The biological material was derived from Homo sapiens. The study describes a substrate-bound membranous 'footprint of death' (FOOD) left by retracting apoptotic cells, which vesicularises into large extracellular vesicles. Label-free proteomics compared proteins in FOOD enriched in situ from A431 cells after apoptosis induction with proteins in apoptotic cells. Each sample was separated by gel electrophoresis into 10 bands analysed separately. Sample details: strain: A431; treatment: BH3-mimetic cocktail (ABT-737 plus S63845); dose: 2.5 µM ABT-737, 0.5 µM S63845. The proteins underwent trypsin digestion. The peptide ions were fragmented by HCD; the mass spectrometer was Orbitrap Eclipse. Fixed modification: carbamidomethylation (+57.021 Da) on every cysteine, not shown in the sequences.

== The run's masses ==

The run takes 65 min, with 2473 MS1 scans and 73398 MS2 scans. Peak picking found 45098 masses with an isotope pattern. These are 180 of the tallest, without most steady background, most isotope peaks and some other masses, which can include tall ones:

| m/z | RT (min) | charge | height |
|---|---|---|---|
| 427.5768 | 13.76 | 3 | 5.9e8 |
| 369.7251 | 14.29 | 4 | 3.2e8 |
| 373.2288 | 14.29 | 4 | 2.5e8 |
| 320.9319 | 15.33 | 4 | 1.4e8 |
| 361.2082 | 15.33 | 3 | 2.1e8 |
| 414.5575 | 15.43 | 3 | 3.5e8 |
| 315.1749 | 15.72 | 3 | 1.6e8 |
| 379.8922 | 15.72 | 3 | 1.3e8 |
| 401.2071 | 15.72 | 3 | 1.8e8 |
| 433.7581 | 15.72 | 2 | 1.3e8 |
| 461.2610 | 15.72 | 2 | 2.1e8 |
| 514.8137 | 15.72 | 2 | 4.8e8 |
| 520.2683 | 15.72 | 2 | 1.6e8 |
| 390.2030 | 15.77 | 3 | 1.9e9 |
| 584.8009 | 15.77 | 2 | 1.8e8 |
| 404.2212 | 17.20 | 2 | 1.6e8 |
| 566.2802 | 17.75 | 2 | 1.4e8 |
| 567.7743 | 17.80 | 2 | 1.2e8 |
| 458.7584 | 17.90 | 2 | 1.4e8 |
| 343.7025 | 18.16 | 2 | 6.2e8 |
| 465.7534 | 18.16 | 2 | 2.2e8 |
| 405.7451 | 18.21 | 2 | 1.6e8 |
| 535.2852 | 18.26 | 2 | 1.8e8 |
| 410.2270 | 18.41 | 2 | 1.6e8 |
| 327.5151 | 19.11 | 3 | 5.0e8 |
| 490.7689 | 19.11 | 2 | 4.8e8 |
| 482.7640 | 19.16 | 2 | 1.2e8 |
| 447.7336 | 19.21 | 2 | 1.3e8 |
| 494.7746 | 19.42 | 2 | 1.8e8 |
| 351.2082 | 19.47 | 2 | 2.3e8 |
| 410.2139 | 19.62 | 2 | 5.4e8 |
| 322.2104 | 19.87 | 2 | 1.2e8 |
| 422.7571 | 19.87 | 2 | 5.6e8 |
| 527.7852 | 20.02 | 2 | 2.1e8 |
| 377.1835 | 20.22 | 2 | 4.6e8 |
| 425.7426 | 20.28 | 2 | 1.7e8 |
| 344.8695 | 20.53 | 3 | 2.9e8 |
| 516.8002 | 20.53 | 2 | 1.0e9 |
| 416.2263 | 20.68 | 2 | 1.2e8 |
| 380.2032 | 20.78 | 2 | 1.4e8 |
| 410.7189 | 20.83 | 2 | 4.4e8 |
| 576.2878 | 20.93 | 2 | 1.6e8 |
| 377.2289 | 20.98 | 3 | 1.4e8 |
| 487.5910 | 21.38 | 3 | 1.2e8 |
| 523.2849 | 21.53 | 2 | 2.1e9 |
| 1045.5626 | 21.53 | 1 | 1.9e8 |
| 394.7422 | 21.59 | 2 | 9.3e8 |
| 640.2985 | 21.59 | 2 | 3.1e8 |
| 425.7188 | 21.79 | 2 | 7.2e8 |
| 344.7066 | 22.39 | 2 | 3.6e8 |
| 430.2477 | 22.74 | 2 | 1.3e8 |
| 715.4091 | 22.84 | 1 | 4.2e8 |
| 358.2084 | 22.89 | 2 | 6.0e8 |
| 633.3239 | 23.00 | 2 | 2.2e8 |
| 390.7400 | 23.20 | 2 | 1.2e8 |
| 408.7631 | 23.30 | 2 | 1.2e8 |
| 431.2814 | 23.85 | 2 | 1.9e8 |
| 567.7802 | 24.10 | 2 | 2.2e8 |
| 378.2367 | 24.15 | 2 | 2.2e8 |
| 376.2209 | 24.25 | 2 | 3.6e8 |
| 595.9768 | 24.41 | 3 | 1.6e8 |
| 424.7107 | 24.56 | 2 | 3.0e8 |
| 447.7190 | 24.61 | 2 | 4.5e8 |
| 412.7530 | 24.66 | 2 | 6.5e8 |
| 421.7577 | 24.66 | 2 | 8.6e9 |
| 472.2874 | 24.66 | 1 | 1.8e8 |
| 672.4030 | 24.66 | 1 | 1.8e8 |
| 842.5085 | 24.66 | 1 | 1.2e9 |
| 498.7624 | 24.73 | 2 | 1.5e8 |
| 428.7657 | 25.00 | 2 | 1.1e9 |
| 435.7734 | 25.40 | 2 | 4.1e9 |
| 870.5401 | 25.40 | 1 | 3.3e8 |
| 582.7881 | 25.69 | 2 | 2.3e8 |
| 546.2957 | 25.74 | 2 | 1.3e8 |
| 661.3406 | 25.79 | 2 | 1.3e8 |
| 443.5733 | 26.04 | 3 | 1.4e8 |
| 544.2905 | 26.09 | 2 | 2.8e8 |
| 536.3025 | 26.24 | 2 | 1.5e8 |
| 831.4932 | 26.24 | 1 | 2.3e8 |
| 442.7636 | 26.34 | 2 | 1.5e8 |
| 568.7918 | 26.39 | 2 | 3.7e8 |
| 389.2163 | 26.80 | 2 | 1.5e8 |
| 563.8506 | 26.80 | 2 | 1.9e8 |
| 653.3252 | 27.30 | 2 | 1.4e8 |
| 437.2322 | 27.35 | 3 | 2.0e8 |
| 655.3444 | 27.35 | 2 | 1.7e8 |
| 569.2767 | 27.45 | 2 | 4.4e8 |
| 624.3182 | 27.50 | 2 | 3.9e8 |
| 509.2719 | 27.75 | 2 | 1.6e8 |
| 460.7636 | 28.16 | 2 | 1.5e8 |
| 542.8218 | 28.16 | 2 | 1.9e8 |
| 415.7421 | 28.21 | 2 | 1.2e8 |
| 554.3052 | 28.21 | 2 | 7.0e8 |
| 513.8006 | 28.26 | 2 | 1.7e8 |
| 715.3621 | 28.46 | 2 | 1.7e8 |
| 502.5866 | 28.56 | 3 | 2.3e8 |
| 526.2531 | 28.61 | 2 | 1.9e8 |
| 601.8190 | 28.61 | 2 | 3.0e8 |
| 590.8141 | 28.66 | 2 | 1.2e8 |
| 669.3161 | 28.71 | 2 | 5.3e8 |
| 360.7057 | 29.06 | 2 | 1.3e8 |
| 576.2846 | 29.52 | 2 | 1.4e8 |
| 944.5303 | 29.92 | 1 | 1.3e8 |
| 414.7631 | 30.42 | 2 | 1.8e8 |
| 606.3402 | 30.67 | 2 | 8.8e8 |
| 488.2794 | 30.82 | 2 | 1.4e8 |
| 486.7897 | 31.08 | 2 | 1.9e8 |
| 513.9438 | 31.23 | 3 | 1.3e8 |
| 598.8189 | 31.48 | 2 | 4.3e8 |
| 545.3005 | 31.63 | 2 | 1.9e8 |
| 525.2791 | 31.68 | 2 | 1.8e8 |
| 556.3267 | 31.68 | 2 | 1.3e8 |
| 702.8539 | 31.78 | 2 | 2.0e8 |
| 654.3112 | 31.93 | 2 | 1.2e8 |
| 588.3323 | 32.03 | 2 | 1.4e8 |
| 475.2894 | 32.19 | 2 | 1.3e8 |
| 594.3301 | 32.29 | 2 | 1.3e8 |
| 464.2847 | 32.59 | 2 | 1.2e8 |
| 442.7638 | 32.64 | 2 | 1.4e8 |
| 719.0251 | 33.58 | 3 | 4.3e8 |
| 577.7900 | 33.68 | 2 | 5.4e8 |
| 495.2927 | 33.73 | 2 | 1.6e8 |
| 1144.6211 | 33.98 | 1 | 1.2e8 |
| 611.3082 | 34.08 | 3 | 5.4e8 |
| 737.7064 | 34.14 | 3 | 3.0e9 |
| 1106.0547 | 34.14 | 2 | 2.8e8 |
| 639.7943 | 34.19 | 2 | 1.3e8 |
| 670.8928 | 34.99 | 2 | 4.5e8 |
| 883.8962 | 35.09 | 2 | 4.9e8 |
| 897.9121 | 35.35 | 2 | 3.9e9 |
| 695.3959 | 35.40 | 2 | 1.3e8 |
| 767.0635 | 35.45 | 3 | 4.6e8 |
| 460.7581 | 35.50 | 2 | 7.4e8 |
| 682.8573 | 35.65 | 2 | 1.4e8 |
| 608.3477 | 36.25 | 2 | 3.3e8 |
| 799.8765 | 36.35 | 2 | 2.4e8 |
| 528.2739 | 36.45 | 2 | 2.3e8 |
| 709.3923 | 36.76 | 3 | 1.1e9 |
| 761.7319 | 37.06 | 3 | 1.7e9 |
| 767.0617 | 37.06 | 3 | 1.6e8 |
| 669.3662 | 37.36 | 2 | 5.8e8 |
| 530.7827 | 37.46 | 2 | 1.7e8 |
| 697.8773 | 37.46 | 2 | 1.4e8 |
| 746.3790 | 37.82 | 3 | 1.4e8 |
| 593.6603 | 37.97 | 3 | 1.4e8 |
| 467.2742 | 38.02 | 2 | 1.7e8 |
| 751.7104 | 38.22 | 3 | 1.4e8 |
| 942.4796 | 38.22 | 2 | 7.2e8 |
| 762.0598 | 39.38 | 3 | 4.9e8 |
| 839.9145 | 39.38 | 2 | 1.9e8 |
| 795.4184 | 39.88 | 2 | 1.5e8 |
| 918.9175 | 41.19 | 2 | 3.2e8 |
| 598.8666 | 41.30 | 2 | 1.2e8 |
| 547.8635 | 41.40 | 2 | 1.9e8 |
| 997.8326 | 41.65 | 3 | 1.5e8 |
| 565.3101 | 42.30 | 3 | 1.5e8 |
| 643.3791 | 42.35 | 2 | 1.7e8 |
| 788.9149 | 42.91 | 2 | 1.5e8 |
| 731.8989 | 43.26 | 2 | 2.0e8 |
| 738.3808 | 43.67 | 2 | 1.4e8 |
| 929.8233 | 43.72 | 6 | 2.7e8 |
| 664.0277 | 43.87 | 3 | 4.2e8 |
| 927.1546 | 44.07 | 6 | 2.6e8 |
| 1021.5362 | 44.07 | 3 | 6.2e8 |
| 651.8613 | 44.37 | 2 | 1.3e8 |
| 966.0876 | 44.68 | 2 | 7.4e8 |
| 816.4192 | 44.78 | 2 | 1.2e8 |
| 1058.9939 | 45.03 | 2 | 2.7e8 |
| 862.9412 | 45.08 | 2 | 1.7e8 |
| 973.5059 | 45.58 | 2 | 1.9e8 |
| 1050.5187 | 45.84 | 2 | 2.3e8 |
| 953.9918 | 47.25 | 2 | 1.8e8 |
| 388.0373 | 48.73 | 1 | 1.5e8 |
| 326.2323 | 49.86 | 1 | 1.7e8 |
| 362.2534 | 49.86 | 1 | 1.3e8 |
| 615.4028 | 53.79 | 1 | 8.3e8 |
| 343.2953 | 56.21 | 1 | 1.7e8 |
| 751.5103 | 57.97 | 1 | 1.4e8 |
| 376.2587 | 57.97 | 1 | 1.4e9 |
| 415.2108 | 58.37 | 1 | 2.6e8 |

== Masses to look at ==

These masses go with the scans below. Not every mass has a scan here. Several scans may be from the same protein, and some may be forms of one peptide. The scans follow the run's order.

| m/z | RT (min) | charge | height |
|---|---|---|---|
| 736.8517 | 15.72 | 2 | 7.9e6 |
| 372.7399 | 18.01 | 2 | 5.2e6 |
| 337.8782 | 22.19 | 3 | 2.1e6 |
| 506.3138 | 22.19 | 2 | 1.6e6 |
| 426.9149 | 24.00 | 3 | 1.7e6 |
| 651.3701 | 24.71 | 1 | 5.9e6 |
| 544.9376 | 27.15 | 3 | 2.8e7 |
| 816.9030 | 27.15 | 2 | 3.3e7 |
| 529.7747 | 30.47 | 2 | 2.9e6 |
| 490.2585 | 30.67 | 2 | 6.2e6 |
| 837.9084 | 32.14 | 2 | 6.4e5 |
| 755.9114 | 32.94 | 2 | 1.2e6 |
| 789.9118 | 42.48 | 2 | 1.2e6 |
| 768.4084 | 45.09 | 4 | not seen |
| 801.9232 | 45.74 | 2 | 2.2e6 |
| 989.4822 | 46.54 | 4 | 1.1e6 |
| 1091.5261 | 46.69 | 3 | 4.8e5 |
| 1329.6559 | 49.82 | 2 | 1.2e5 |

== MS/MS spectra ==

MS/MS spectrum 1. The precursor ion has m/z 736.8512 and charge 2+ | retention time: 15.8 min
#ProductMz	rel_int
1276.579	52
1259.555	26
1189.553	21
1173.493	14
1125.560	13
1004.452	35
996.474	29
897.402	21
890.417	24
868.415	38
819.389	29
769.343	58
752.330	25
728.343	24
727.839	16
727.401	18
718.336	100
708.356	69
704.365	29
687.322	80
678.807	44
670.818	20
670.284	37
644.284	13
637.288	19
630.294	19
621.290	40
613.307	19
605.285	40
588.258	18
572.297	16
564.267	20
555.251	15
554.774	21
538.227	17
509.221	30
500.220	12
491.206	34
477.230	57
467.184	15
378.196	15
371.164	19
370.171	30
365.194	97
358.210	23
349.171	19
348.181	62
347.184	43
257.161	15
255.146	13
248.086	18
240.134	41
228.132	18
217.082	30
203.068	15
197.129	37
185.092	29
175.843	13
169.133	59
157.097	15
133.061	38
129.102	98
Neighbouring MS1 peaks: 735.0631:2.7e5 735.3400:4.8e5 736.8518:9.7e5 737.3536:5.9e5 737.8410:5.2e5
Explained peaks: y1 +N at 133.061; y2 +D at 248.086; y4 +KT at 477.230; y5 +Q at 605.285; y6 +V at 704.365; y7 +D at 819.389; y8 +A at 890.417; y9 +N at 1004.452; y11 +GQ at 1189.553; y12 +S at 1276.579; y13++ +P at 687.322; b2 +VP at 197.129; b8 at 769.343; b9 +V at 868.415; b10 +Q at 996.474; b12++ +KT at 613.307; b13++ +D at 670.818; y5-NH3 at 588.258; y12-NH3 at 1259.555; y13-NH3++ at 678.807; b7-NH3 at 637.288; b8-NH3 at 752.330; a2 at 169.133; p-H2O++ at 727.839; p-NH3++ at 728.343; int. PS-CO at 157.097; int. PS at 185.092; int. TD at 217.082; int. VQ at 228.132; int. QK at 257.161; int. QKT at 358.210; int. PSGQ at 370.171; int. PSGQNA at 555.251
What it could be:
* VPSGQNADVQKTDN (0.99)
From: N-alpha-acetyltransferase 50 (NAA50, Q9GZZ1)

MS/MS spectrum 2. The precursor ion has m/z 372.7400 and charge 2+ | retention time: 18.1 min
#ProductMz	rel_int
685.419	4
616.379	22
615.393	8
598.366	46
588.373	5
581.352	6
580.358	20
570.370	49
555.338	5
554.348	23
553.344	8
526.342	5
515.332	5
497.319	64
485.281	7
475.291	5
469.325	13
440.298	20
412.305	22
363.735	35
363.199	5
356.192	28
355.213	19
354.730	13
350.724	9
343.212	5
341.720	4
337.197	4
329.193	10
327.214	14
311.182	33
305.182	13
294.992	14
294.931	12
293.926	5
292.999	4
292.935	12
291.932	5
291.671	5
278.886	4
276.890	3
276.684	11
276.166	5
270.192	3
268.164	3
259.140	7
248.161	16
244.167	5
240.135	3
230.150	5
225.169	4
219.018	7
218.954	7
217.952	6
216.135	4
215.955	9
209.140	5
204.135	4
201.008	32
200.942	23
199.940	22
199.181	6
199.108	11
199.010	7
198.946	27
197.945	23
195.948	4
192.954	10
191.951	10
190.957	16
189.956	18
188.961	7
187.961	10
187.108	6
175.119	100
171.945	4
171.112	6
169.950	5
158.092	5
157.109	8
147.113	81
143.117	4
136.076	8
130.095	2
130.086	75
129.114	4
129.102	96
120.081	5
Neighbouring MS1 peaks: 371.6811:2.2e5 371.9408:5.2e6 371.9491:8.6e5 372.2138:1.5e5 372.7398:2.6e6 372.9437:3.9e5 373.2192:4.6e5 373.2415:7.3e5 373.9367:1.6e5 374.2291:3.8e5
Explained peaks: y1 +K at 147.113; y2 +T at 248.161; y3 +G at 305.182; y5 +GI at 475.291; y6 +L at 588.373; b2 +RL at 270.192; b3 +G at 327.214; b4 +I at 440.298; b5 +G at 497.319; b6 +T at 598.366; y1-H2O at 129.102; y1-NH3 at 130.086; y2-H2O at 230.150; b6-H2O at 580.358; a1 at 129.114; a4 at 412.305; a5 at 469.325; a6 at 570.370; p-H2O++ at 363.735
What it could be:
* RLGIGTK (0.99)
From: N-alpha-acetyltransferase 50 (NAA50, Q9GZZ1)

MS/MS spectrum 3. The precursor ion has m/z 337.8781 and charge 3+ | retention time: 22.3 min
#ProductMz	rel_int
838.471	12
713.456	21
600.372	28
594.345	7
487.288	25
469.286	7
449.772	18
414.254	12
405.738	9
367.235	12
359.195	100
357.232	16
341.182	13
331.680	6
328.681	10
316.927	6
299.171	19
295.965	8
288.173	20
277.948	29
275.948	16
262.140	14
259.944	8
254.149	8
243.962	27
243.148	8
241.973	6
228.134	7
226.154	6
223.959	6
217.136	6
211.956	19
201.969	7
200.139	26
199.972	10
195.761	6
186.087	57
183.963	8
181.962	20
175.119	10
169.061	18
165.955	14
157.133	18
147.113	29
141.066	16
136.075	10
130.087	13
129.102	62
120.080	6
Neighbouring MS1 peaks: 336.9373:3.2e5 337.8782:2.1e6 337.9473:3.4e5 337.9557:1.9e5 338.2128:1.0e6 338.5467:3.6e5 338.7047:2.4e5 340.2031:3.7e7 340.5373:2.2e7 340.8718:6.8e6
Explained peaks: y1 +K at 147.113; y2 +D at 262.140; y3 +P at 359.195; y4 +K at 487.288; y5 +L at 600.372; y6 +L at 713.456; y6++ at 357.232; y7++ +N at 414.254; y8++ +A at 449.772; b3 +IAN at 299.171; y1-H2O at 129.102; y1-NH3 at 130.087; y3-H2O at 341.182; y7-NH3++ at 405.738; b7-NH3++ at 367.235; a2 at 157.133; int. AN at 186.087; int. NL-CO at 200.139; int. KP at 226.154; int. NL at 228.134
What it could be:
* IANLLKPDK (0.99)
From: Retinol-binding protein 1 (RBP1, P09455)

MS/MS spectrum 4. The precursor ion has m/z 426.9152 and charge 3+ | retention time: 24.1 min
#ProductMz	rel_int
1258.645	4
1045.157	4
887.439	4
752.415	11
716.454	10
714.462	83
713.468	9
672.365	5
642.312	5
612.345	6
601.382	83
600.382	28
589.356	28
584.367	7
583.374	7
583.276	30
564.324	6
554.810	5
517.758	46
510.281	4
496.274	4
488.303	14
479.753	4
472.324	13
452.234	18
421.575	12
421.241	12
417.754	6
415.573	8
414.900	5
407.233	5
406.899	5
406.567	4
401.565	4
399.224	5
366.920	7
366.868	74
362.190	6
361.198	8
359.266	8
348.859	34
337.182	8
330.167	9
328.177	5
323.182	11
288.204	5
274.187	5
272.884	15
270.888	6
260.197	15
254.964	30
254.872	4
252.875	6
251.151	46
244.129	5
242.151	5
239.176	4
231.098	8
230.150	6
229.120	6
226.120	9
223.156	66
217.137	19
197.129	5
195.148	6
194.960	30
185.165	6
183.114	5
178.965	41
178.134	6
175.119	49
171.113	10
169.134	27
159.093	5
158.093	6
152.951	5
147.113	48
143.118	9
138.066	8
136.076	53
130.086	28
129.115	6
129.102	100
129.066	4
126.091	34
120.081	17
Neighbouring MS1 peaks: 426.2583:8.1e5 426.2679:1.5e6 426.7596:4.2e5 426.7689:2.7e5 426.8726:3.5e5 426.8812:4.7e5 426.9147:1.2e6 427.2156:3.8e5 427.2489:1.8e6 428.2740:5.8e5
Explained peaks: y1 +K at 147.113; y2 +L at 260.197; y3 +V at 359.266; y4 +E at 488.303; y5 +T at 589.356; y6 +Y at 752.415; y9++ +IDK at 554.810; b1 +(+42.01)-K at 171.113; b3 +ID at 399.224; y1-H2O at 129.102; y1-NH3 at 130.086; b5-H2O at 672.365; b5-NH3++ at 337.182; a1 at 143.118; p-NH3+++ at 421.241; immonium Y at 136.076; p-NH3+++ isotope at 421.575
What it could be:
* (+42.01)-KIDKYTEVLK (0.85)
From: Large ribosomal subunit protein uL13 (RPL13A, P40429)

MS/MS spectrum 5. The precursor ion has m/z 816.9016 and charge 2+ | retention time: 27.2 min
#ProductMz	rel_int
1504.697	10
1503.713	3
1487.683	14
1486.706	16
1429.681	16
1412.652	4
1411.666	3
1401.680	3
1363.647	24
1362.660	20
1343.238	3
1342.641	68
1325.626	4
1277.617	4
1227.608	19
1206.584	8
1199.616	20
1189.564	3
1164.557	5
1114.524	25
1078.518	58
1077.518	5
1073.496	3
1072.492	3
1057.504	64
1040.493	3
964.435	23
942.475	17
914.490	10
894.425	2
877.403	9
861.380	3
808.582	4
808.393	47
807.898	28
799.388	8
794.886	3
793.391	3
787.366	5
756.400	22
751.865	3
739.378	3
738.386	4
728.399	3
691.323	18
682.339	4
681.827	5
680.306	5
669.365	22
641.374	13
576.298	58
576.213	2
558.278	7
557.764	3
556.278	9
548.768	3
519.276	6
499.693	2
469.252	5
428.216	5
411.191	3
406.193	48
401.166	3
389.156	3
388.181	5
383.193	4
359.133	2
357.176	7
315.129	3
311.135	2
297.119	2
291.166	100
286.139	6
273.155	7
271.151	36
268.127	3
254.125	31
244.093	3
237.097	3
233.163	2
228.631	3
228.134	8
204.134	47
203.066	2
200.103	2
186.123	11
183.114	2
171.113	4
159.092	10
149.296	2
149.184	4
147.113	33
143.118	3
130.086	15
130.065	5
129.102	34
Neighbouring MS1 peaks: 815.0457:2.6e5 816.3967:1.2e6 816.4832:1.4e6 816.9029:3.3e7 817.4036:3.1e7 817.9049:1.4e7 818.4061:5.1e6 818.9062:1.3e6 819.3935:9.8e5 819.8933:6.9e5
Explained peaks: y1 +K at 147.113; y2 +G at 204.134; y3 +S at 291.166; y4 +D at 406.193; y5 +L at 519.276; y6 +G at 576.298; y7 +D at 691.323; y8 +W at 877.403; y9 +S at 964.435; y10 +I at 1077.518; y11 +S at 1164.557; y13 +PT at 1362.660; y13++ at 681.827; b2 +NR at 271.151; b4 +PT at 469.252; b5 +S at 556.278; b6 +I at 669.365; b7 +S at 756.400; b8 +W at 942.475; b9 +D at 1057.504; b10 +G at 1114.524; b10++ at 557.764; b11 +L at 1227.608; b12 +D at 1342.641; b13 +S at 1429.681; b14 +G at 1486.706; y1-H2O at 129.102; y1-NH3 at 130.086; y2-H2O at 186.123; y3-H2O at 273.155; y4-H2O at 388.181; b2-NH3 at 254.125; b7-H2O at 738.386; b7-NH3 at 739.378; b10-H2O++ at 548.768; b12-NH3 at 1325.626; b13-H2O at 1411.666; b13-NH3 at 1412.652; a6 at 641.374; a7 at 728.399; a11 at 1199.616; a13 at 1401.680; p-H2O++ at 807.898; p-NH3++ at 808.393; int. GL-CO at 143.118; int. GL at 171.113; int. DS at 203.066; int. PTS-H2O at 268.127; int. PTS at 286.139; int. WDG at 359.133; int. DGLD at 401.166; immonium W at 159.092
What it could be:
* NRPTSISWDGLDSGK (0.99)
From: Phosphatidylethanolamine-binding protein 1 (PEBP1, P30086)

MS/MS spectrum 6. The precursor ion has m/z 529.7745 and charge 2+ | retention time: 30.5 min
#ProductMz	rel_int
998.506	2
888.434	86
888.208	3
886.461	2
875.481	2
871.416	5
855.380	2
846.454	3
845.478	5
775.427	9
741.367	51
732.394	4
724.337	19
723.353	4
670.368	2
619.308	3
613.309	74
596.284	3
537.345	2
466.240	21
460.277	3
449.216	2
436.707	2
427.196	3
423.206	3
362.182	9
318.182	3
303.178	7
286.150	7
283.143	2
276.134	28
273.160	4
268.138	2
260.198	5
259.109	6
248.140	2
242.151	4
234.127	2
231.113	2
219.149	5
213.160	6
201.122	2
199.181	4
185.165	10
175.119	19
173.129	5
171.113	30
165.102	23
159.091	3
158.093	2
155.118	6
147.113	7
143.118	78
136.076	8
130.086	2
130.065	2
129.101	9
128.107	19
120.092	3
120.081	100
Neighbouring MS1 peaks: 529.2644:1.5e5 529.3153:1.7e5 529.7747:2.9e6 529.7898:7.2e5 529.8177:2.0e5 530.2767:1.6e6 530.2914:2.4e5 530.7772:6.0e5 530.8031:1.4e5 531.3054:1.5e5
Explained peaks: y1 +R at 175.119; y2 +Q at 303.178; y3 +Y at 466.240; y4 +F at 613.309; y5 +Q at 741.367; y6 +F at 888.434; b2 +AV at 171.113; b3 +F at 318.182; y1-NH3 at 158.093; y2-NH3 at 286.150; y3-NH3 at 449.216; y4-NH3 at 596.284; y5-NH3 at 724.337; y6-NH3 at 871.416; a2 at 143.118; int. FQ-CO at 248.140; int. FQ at 276.134; immonium F at 120.081; immonium Y at 136.076
What it could be:
* AVFQFYQR (0.99)
From: Dual specificity protein phosphatase 23 (DUSP23, Q9BVJ7)

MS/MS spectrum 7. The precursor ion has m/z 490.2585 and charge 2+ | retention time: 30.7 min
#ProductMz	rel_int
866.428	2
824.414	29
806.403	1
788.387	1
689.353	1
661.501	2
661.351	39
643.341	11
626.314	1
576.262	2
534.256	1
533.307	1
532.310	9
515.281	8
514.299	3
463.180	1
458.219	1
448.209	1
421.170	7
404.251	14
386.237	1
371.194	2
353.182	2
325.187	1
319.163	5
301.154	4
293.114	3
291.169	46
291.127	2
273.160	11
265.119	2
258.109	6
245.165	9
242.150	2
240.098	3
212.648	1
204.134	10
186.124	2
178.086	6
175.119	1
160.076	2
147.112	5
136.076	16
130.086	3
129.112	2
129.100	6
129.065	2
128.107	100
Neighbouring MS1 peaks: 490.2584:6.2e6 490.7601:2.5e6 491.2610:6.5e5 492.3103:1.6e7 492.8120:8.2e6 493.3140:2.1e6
Explained peaks: y1 +K at 147.112; y2 +G at 204.134; y3 +S at 291.169; y4 +L at 404.251; y5 +Q at 532.310; y6 +E at 661.351; y7 +Y at 824.414; b2 +(+42.01)-LY at 319.163; b3 +E at 448.209; b4 +Q at 576.262; b5 +L at 689.353; y1-NH3 at 130.086; y2-H2O at 186.124; y3-H2O at 273.160; y4-H2O at 386.237; y5-H2O at 514.299; y5-NH3 at 515.281; y6-H2O at 643.341; y7-H2O at 806.403; b2-H2O at 301.154; a1 at 128.107; int. EQ-H2O at 240.098; int. QL at 242.150; int. EQ at 258.109; int. YE-CO at 265.119; int. YE at 293.114; int. EQL-H2O at 353.182; int. EQL at 371.194; int. YEQ at 421.170; int. YEQL at 534.256; immonium Y at 136.076; a1 isotope at 129.112
What it could be:
* (+42.01)-LYEQLSGK (0.85)
From: Phosphatidylethanolamine-binding protein 1 (PEBP1, P30086)

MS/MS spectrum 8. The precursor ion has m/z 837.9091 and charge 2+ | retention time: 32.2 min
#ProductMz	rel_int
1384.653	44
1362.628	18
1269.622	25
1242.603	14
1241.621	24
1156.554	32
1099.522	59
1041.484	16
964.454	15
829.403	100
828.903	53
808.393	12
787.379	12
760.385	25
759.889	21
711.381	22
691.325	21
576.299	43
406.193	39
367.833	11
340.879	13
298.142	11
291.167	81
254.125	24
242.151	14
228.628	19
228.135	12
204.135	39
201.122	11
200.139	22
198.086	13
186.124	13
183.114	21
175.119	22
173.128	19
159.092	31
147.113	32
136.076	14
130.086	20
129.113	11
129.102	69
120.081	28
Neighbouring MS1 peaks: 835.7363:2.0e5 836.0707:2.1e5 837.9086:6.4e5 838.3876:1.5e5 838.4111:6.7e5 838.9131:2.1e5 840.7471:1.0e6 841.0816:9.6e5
Explained peaks: y1 +K at 147.113; y2 +G at 204.135; y3 +S at 291.167; y4 +D at 406.193; y6 +GL at 576.299; y7 +D at 691.325; y14++ at 759.889; b6 at 711.381; b9 +SWD at 1099.522; b10 +G at 1156.554; b11 +L at 1269.622; b12 +D at 1384.653; y1-H2O at 129.102; y1-NH3 at 130.086; y2-H2O at 186.124; p-H2O++ at 828.903; p-NH3++ at 829.403; int. SI-CO at 173.128; int. SI-H2O at 183.114; int. SI at 201.122; immonium R at 129.113; immonium W at 159.092; y14++ isotope at 760.385
What it could be:
* (+42.01)-NRPTSISWDGLDSGK (0.30)
From: Phosphatidylethanolamine-binding protein 1 (PEBP1, P30086), if the peptide is right

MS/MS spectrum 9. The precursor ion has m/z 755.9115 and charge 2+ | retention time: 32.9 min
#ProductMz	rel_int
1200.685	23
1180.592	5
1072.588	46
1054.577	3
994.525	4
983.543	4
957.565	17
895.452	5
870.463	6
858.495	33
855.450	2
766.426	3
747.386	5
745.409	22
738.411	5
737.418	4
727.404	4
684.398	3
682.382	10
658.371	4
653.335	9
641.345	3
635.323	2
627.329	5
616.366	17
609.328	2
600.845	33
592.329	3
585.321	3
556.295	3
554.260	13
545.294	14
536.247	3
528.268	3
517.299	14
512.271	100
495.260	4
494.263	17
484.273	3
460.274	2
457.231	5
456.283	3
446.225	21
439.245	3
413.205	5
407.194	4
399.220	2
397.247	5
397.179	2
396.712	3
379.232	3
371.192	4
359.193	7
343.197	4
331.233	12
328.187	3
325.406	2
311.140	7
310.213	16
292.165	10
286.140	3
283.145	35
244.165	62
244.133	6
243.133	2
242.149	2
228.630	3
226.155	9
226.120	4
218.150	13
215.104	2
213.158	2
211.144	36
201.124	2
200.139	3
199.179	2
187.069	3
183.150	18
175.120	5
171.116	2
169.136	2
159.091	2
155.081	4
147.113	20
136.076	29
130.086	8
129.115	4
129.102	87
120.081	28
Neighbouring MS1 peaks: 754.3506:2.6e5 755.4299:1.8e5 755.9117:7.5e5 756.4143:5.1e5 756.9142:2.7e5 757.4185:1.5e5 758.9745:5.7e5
Explained peaks: y1 +K at 147.113; y2 +A at 218.150; y3 +L at 331.233; y4 +E at 460.274; y5 +G at 517.299; y6 +V at 616.366; y7 +E at 745.409; y8 +L at 858.495; y9 +V at 957.565; y10 +D at 1072.588; y11 +K at 1200.685; y11++ at 600.845; y12++ +Y at 682.382; b2 +FY at 311.140; b4 +KD at 554.260; b5 +V at 653.335; b7 +LE at 895.452; b8 +V at 994.525; b10 +GE at 1180.592; y1-H2O at 129.102; y1-NH3 at 130.086; y2-H2O at 200.139; y2-NH3 at 201.124; y7-H2O at 727.404; y10-H2O at 1054.577; y11-NH3++ at 592.329; b4-H2O at 536.247; b5-H2O at 635.323; a2 at 283.145; int. VL at 213.158; int. DV at 215.104; int. LE at 243.133; int. EVG at 286.140; int. YK at 292.165; int. DVL at 328.187; int. KDV at 343.197; int. GELA at 371.192; int. YKD at 407.194; int. KDVL at 456.283; int. DVLE at 457.231; immonium F at 120.081; immonium Y at 136.076
What it could be:
* FYKDVLEVGELAK (0.99)
From: N-alpha-acetyltransferase 50 (NAA50, Q9GZZ1)

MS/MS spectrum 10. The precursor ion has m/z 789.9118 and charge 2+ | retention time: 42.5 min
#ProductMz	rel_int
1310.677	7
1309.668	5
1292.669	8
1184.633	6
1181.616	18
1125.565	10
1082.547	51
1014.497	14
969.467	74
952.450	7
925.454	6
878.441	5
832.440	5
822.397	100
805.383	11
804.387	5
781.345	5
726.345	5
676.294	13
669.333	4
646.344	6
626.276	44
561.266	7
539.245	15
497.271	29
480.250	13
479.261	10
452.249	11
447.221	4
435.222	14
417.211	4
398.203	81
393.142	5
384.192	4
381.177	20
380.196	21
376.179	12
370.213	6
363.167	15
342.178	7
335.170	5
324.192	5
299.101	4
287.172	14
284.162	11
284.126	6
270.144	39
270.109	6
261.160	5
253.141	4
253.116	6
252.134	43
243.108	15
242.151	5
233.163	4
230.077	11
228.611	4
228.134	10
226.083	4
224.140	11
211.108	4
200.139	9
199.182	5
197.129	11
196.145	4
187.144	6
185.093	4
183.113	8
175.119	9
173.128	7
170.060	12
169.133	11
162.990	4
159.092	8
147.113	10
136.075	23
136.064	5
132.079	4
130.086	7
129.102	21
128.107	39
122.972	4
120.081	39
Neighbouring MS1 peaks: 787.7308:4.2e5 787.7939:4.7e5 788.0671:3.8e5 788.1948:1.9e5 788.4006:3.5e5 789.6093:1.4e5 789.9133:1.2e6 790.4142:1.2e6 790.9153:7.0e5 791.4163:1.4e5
Explained peaks: y1 +K at 147.113; y3 +ND at 376.179; y4 +Y at 539.245; y5 +S at 626.276; y7 +PV at 822.397; y8 +F at 969.467; y9 +I at 1082.547; y10 +V at 1181.616; y11 +Q at 1309.668; b2 +(+42.01)-LN at 270.144; b3 +Q at 398.203; b4 +V at 497.271; y1-H2O at 129.102; y1-NH3 at 130.086; y7-H2O at 804.387; y8-NH3 at 952.450; y11-H2O++ at 646.344; b2-H2O at 252.134; b2-NH3 at 253.116; b3-H2O at 380.196; b3-NH3 at 381.177; b4-H2O at 479.261; b4-NH3 at 480.250; a1 at 128.107; a2 at 242.151; a3 at 370.213; int. PV-CO at 169.133; int. PV at 197.129; int. QV-CO at 200.139; int. QV at 228.134; int. ND at 230.077; int. IF-CO at 233.163; int. NQ at 243.108; int. IF at 261.160; int. PVS at 284.162; int. NQV at 342.178; int. YND at 393.142; int. PVSY at 447.221; int. PVSYN at 561.266; int. PVSYND at 676.294; immonium F at 120.081; immonium Y at 136.075; y11 isotope at 1310.677
What it could be:
* (+42.01)-LNQVIFPVSYNDK (0.25)
From: N-alpha-acetyltransferase 50 (NAA50, Q9GZZ1), if the peptide is right

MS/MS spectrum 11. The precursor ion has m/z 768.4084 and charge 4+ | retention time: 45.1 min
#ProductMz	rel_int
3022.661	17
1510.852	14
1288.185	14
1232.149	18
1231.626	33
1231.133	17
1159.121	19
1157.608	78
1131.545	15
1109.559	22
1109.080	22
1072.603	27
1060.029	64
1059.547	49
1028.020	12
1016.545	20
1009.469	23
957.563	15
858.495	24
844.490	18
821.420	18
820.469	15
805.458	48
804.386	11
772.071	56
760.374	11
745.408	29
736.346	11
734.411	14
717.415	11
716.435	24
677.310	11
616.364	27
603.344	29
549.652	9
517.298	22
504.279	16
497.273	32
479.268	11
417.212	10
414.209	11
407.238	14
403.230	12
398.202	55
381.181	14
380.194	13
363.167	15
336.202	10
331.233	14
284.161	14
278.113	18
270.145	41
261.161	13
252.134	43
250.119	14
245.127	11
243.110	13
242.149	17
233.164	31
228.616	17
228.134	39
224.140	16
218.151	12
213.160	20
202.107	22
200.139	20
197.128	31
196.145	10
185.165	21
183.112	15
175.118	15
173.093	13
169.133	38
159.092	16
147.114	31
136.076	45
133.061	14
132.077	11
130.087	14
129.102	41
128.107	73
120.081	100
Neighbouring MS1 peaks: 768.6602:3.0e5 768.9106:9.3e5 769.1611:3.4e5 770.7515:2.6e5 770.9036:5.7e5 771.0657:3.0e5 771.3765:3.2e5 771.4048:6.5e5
Relative to scan 9, the neutral mass is about 1559.80 Da heavier. The peaks in common include scan 9's y2, y3, y5, y6, y7, y8, y9 and y10.
Explained peaks: y1 +K at 147.114; y2 +A at 218.151; y3 +L at 331.233; y5 +GE at 517.298; y6 +V at 616.364; y7 +E at 745.408; y8 +L at 858.495; y9 +V at 957.563; y10 +D at 1072.603; y13+++ +FYK at 504.279; y18++ at 1059.547; y19++ +V at 1109.080; y20++ +P at 1157.608; y20+++ at 772.071; y21++ +F at 1231.133; b2 +(+42.01)-LN at 270.145; b3 +Q at 398.202; b4 +V at 497.273; y1-H2O at 129.102; y1-NH3 at 130.087; y2-H2O at 200.139; b2-H2O at 252.134; b3-H2O at 380.194; b3-NH3 at 381.181; b4-H2O at 479.268; a1 at 128.107; a2 at 242.149; int. PV-CO at 169.133; int. VI-CO at 185.165; int. PV at 197.128; int. VI at 213.160; int. QV at 228.134; int. IF-CO at 233.164; int. NQ at 243.110; int. FP at 245.127; int. YN-CO at 250.119; int. IF at 261.161; int. YN at 278.113; int. PVS at 284.161; immonium F at 120.081; immonium Y at 136.076; y21++ isotope at 1231.626
What it could be:
* (+42.01)-LNQVIFPVSYNDKFYKDVLEVGELAK (0.60)
From: N-alpha-acetyltransferase 50 (NAA50, Q9GZZ1), if the peptide is right

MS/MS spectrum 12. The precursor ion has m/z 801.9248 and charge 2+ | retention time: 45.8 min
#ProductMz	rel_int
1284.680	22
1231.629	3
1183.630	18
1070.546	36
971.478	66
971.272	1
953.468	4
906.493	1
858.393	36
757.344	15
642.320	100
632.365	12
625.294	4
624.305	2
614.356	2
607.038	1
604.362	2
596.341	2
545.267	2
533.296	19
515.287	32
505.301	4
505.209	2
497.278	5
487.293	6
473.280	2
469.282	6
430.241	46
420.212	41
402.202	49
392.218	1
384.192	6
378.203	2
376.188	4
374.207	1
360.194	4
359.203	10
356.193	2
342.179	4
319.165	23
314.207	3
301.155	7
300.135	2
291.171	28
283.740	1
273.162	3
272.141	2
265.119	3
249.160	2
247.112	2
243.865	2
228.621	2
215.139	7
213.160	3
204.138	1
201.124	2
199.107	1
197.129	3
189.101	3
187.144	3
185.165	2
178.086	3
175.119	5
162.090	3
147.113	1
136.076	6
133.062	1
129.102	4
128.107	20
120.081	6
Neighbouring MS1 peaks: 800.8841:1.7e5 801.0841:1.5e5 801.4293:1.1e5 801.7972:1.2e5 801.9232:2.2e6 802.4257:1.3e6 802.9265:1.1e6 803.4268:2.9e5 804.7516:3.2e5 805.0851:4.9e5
Explained peaks: y1 +R at 175.119; y3 +PS at 359.203; y4 +A at 430.241; y5 +D at 545.267; y6 +P at 642.320; y7 +D at 757.344; y8 +T at 858.393; y9 +L at 971.478; y10 +V at 1070.546; y11 +L at 1183.630; y12 +T at 1284.680; b2 +(+42.01)-LY at 319.165; b3 +T at 420.212; b4 +L at 533.296; b5 +V at 632.365; y3-NH3 at 342.179; y6-H2O at 624.305; y6-NH3 at 625.294; y9-H2O at 953.468; b2-H2O at 301.155; b3-H2O at 402.202; b4-H2O at 515.287; b5-H2O at 614.356; a1 at 128.107; a2 at 291.171; a3 at 392.218; a4 at 505.301; int. LV-CO at 185.165; int. TL-CO at 187.144; int. TL-H2O at 197.129; int. LV at 213.160; int. TL at 215.139; int. YT at 265.119; int. TLV at 314.207; int. YTL-H2O at 360.194; int. YTL at 378.203; immonium Y at 136.076
What it could be:
* (+42.01)-LYTLVLTDPDAPSR (0.80)
From: Phosphatidylethanolamine-binding protein 1 (PEBP1, P30086), if the peptide is right

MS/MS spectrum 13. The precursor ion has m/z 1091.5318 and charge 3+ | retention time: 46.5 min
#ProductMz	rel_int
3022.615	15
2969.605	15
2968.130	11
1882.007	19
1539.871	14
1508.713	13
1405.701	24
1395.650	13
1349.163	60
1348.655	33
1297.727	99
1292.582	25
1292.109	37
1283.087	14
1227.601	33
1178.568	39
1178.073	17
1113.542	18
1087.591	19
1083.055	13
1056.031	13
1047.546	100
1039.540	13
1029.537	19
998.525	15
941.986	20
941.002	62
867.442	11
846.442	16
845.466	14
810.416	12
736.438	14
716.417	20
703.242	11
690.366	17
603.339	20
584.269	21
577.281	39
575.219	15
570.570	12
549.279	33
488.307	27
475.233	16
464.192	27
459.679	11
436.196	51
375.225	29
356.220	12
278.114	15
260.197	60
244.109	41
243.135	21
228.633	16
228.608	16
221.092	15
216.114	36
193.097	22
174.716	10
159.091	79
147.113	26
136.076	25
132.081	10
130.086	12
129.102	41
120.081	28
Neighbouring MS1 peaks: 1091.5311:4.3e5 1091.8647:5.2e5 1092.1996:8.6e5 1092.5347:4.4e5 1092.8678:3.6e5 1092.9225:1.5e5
Explained peaks: y1 +K at 147.113; y2 +L at 260.197; y3 +D at 375.225; y4 +I at 488.307; y5 +D at 603.339; y6 +L at 716.417; y7 +E at 845.466; y9 +LE at 1087.591; y11 +PL at 1297.727; y13 +NK at 1539.871; y16++ +PED at 941.002; y17++ +D at 998.525; y18++ +D at 1056.031; y19++ +D at 1113.542; y20++ +E at 1178.073; y21++ +V at 1227.601; y22++ +E at 1292.109; y23++ +L at 1348.655; b2 +GY at 221.092; b3 +G at 278.114; b4 +W at 464.192; b5 +L at 577.281; b6 +L at 690.366; y1-H2O at 129.102; y1-NH3 at 130.086; a2 at 193.097; a4 at 436.196; int. GW-CO at 216.114; int. LE at 243.135; int. GW at 244.109; int. LLE at 356.220; int. PEDNK at 584.269; immonium Y at 136.076; immonium W at 159.091; y20++ isotope at 1178.568; y23++ isotope at 1349.163
What it could be:
* GYGWLLEVEDDDPEDNKPLLEELDIDLK (0.99)
From: Protein YIPF4 (YIPF4, Q9BSR8)

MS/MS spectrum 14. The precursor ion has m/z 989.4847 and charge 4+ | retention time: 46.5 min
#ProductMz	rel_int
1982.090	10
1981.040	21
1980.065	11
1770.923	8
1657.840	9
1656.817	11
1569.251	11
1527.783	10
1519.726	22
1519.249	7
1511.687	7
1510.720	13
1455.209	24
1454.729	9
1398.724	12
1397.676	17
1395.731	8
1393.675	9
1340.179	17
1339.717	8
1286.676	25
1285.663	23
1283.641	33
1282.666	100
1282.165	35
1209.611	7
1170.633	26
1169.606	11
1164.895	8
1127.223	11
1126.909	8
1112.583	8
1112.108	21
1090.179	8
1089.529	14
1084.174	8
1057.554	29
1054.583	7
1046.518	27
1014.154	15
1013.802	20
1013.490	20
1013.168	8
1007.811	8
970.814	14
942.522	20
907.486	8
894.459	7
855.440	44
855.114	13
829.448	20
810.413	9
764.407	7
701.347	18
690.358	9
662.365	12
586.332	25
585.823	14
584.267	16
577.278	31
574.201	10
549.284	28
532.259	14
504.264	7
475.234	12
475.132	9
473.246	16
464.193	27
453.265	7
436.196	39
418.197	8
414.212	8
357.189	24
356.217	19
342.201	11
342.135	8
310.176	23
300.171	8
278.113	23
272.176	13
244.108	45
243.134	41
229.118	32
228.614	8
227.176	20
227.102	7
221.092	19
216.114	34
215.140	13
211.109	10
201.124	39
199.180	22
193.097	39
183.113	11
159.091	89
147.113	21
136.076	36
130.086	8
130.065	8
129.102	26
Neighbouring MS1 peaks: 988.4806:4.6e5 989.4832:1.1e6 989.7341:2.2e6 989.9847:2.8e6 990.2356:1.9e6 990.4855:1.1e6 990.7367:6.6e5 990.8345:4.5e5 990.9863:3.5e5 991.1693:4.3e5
Against scan 13, this peptide measures about 682.34 Da heavier. Recurring here: scan 13's b2, b3, b4, b5, b6 and y1. Moved by the same mass: scan 13's y2 to 942.522 (y7 here), y3 to 1057.554 (y8 here), y4 to 1170.633 (y9 here), y5 to 1285.663 (y10 here), y6 to 1398.724 (y11 here).
Explained peaks: y1 +K at 147.113; y2 +Y at 310.176; y3 +Y at 473.246; y4 +I at 586.332; y5 +D at 701.347; y6 +K at 829.448; y7 +L at 942.522; y8 +D at 1057.554; y9 +I at 1170.633; y9++ at 585.823; y10 +D at 1285.663; y11 +L at 1398.724; y12 +E at 1527.783; y12++ at 764.407; y13 +E at 1656.817; y16 +PLL at 1980.065; y17++ +K at 1054.583; y21++ at 1282.165; y21+++ at 855.114; y24++ +DDD at 1454.729; y25++ +E at 1519.249; y25+++ at 1013.168; b2 +GY at 221.092; b3 +G at 278.113; b4 +W at 464.193; b5 +L at 577.278; b6 +L at 690.358; y1-H2O at 129.102; y1-NH3 at 130.086; y3-NH3++ at 228.614; y25-NH3++ at 1510.720; a2 at 193.097; a4 at 436.196; a5 at 549.284; a6 at 662.365; int. LEV at 342.201; int. LLE at 356.217; int. GWL at 357.189; int. EDDD at 475.132; int. PEDNK at 584.267; immonium Y at 136.076; immonium W at 159.091; y21++ isotope at 1282.666; y10 isotope at 1286.676
What it could be:
* GYGWLLEVEDDDPEDNKPLLEELDIDLKDIYYK (0.99)
From: Protein YIPF4 (YIPF4, Q9BSR8)

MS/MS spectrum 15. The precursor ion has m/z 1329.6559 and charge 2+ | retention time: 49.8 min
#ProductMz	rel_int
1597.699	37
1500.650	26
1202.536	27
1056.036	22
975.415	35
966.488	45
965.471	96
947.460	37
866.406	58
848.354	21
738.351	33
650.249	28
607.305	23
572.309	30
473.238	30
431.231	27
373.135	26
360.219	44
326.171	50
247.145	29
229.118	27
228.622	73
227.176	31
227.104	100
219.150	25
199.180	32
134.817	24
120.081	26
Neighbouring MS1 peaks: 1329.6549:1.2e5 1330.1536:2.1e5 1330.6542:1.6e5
Explained peaks: y3 +IDI at 360.219; b6 at 607.305; b7 +M at 738.351; b8 +Q at 866.406; b9 +V at 965.471; b13 at 1500.650; y2-H2O at 229.118; b4-H2O at 431.231; b9-H2O at 947.460; b14-NH3 at 1597.699; int. II-CO at 199.180; int. VF-CO at 219.150; int. PE at 227.104; int. II at 227.176; int. VF at 247.145; int. PEV at 326.171; int. NEE at 373.135; int. PEVF at 473.238; int. PEVFV at 572.309; immonium F at 120.081
What it could be:
* AITYSAMQVYNEENPEVFVIIDI (0.90)
From: Protein archease (ZBTB8OS, Q8IWT0)

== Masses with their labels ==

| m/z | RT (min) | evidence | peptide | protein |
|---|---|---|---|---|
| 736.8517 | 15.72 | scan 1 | VPSGQNADVQKTDN | NAA50 |
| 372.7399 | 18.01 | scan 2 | RLGIGTK | NAA50 |
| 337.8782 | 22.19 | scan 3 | IANLLKPDK | RBP1 |
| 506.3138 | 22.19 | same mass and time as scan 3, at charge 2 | IANLLKPDK | RBP1 |
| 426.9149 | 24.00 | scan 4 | (+42.01)-KIDKYTEVLK | RPL13A |
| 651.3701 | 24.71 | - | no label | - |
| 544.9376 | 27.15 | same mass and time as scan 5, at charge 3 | NRPTSISWDGLDSGK | PEBP1 |
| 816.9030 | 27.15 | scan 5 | NRPTSISWDGLDSGK | PEBP1 |
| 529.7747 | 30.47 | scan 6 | AVFQFYQR | DUSP23 |
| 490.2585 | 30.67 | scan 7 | (+42.01)-LYEQLSGK | PEBP1 |
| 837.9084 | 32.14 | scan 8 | (+42.01)-NRPTSISWDGLDSGK (only a guess) | PEBP1, if the peptide is right |
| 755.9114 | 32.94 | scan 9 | FYKDVLEVGELAK | NAA50 |
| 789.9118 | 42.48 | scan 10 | (+42.01)-LNQVIFPVSYNDK (only a guess) | NAA50, if the peptide is right |
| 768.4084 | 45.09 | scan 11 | (+42.01)-LNQVIFPVSYNDKFYKDVLEVGELAK (uncertain) | NAA50, if the peptide is right |
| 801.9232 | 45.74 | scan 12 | (+42.01)-LYTLVLTDPDAPSR (uncertain) | PEBP1, if the peptide is right |
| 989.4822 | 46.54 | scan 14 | GYGWLLEVEDDDPEDNKPLLEELDIDLKDIYYK | YIPF4 |
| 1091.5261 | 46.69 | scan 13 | GYGWLLEVEDDDPEDNKPLLEELDIDLK | YIPF4 |
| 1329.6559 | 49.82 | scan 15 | AITYSAMQVYNEENPEVFVIIDI | ZBTB8OS |

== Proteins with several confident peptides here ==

- Scans 1, 2 and 9: 3 peptides of N-alpha-acetyltransferase 50 (NAA50, Q9GZZ1). These scans cover residues 35-47, 85-91 and 156-169 of its 169 residues. Scans 10 and 11 may belong here too.
- Scans 5 and 7: 2 peptides of Phosphatidylethanolamine-binding protein 1 (PEBP1, P30086). These scans cover residues 48-62 and 180-187 of its 187 residues. Scans 8 and 12 may belong here too.
- Scans 13 and 14: 2 peptides of Protein YIPF4 (YIPF4, Q9BSR8). These scans cover residues 59-91 of its 244 residues.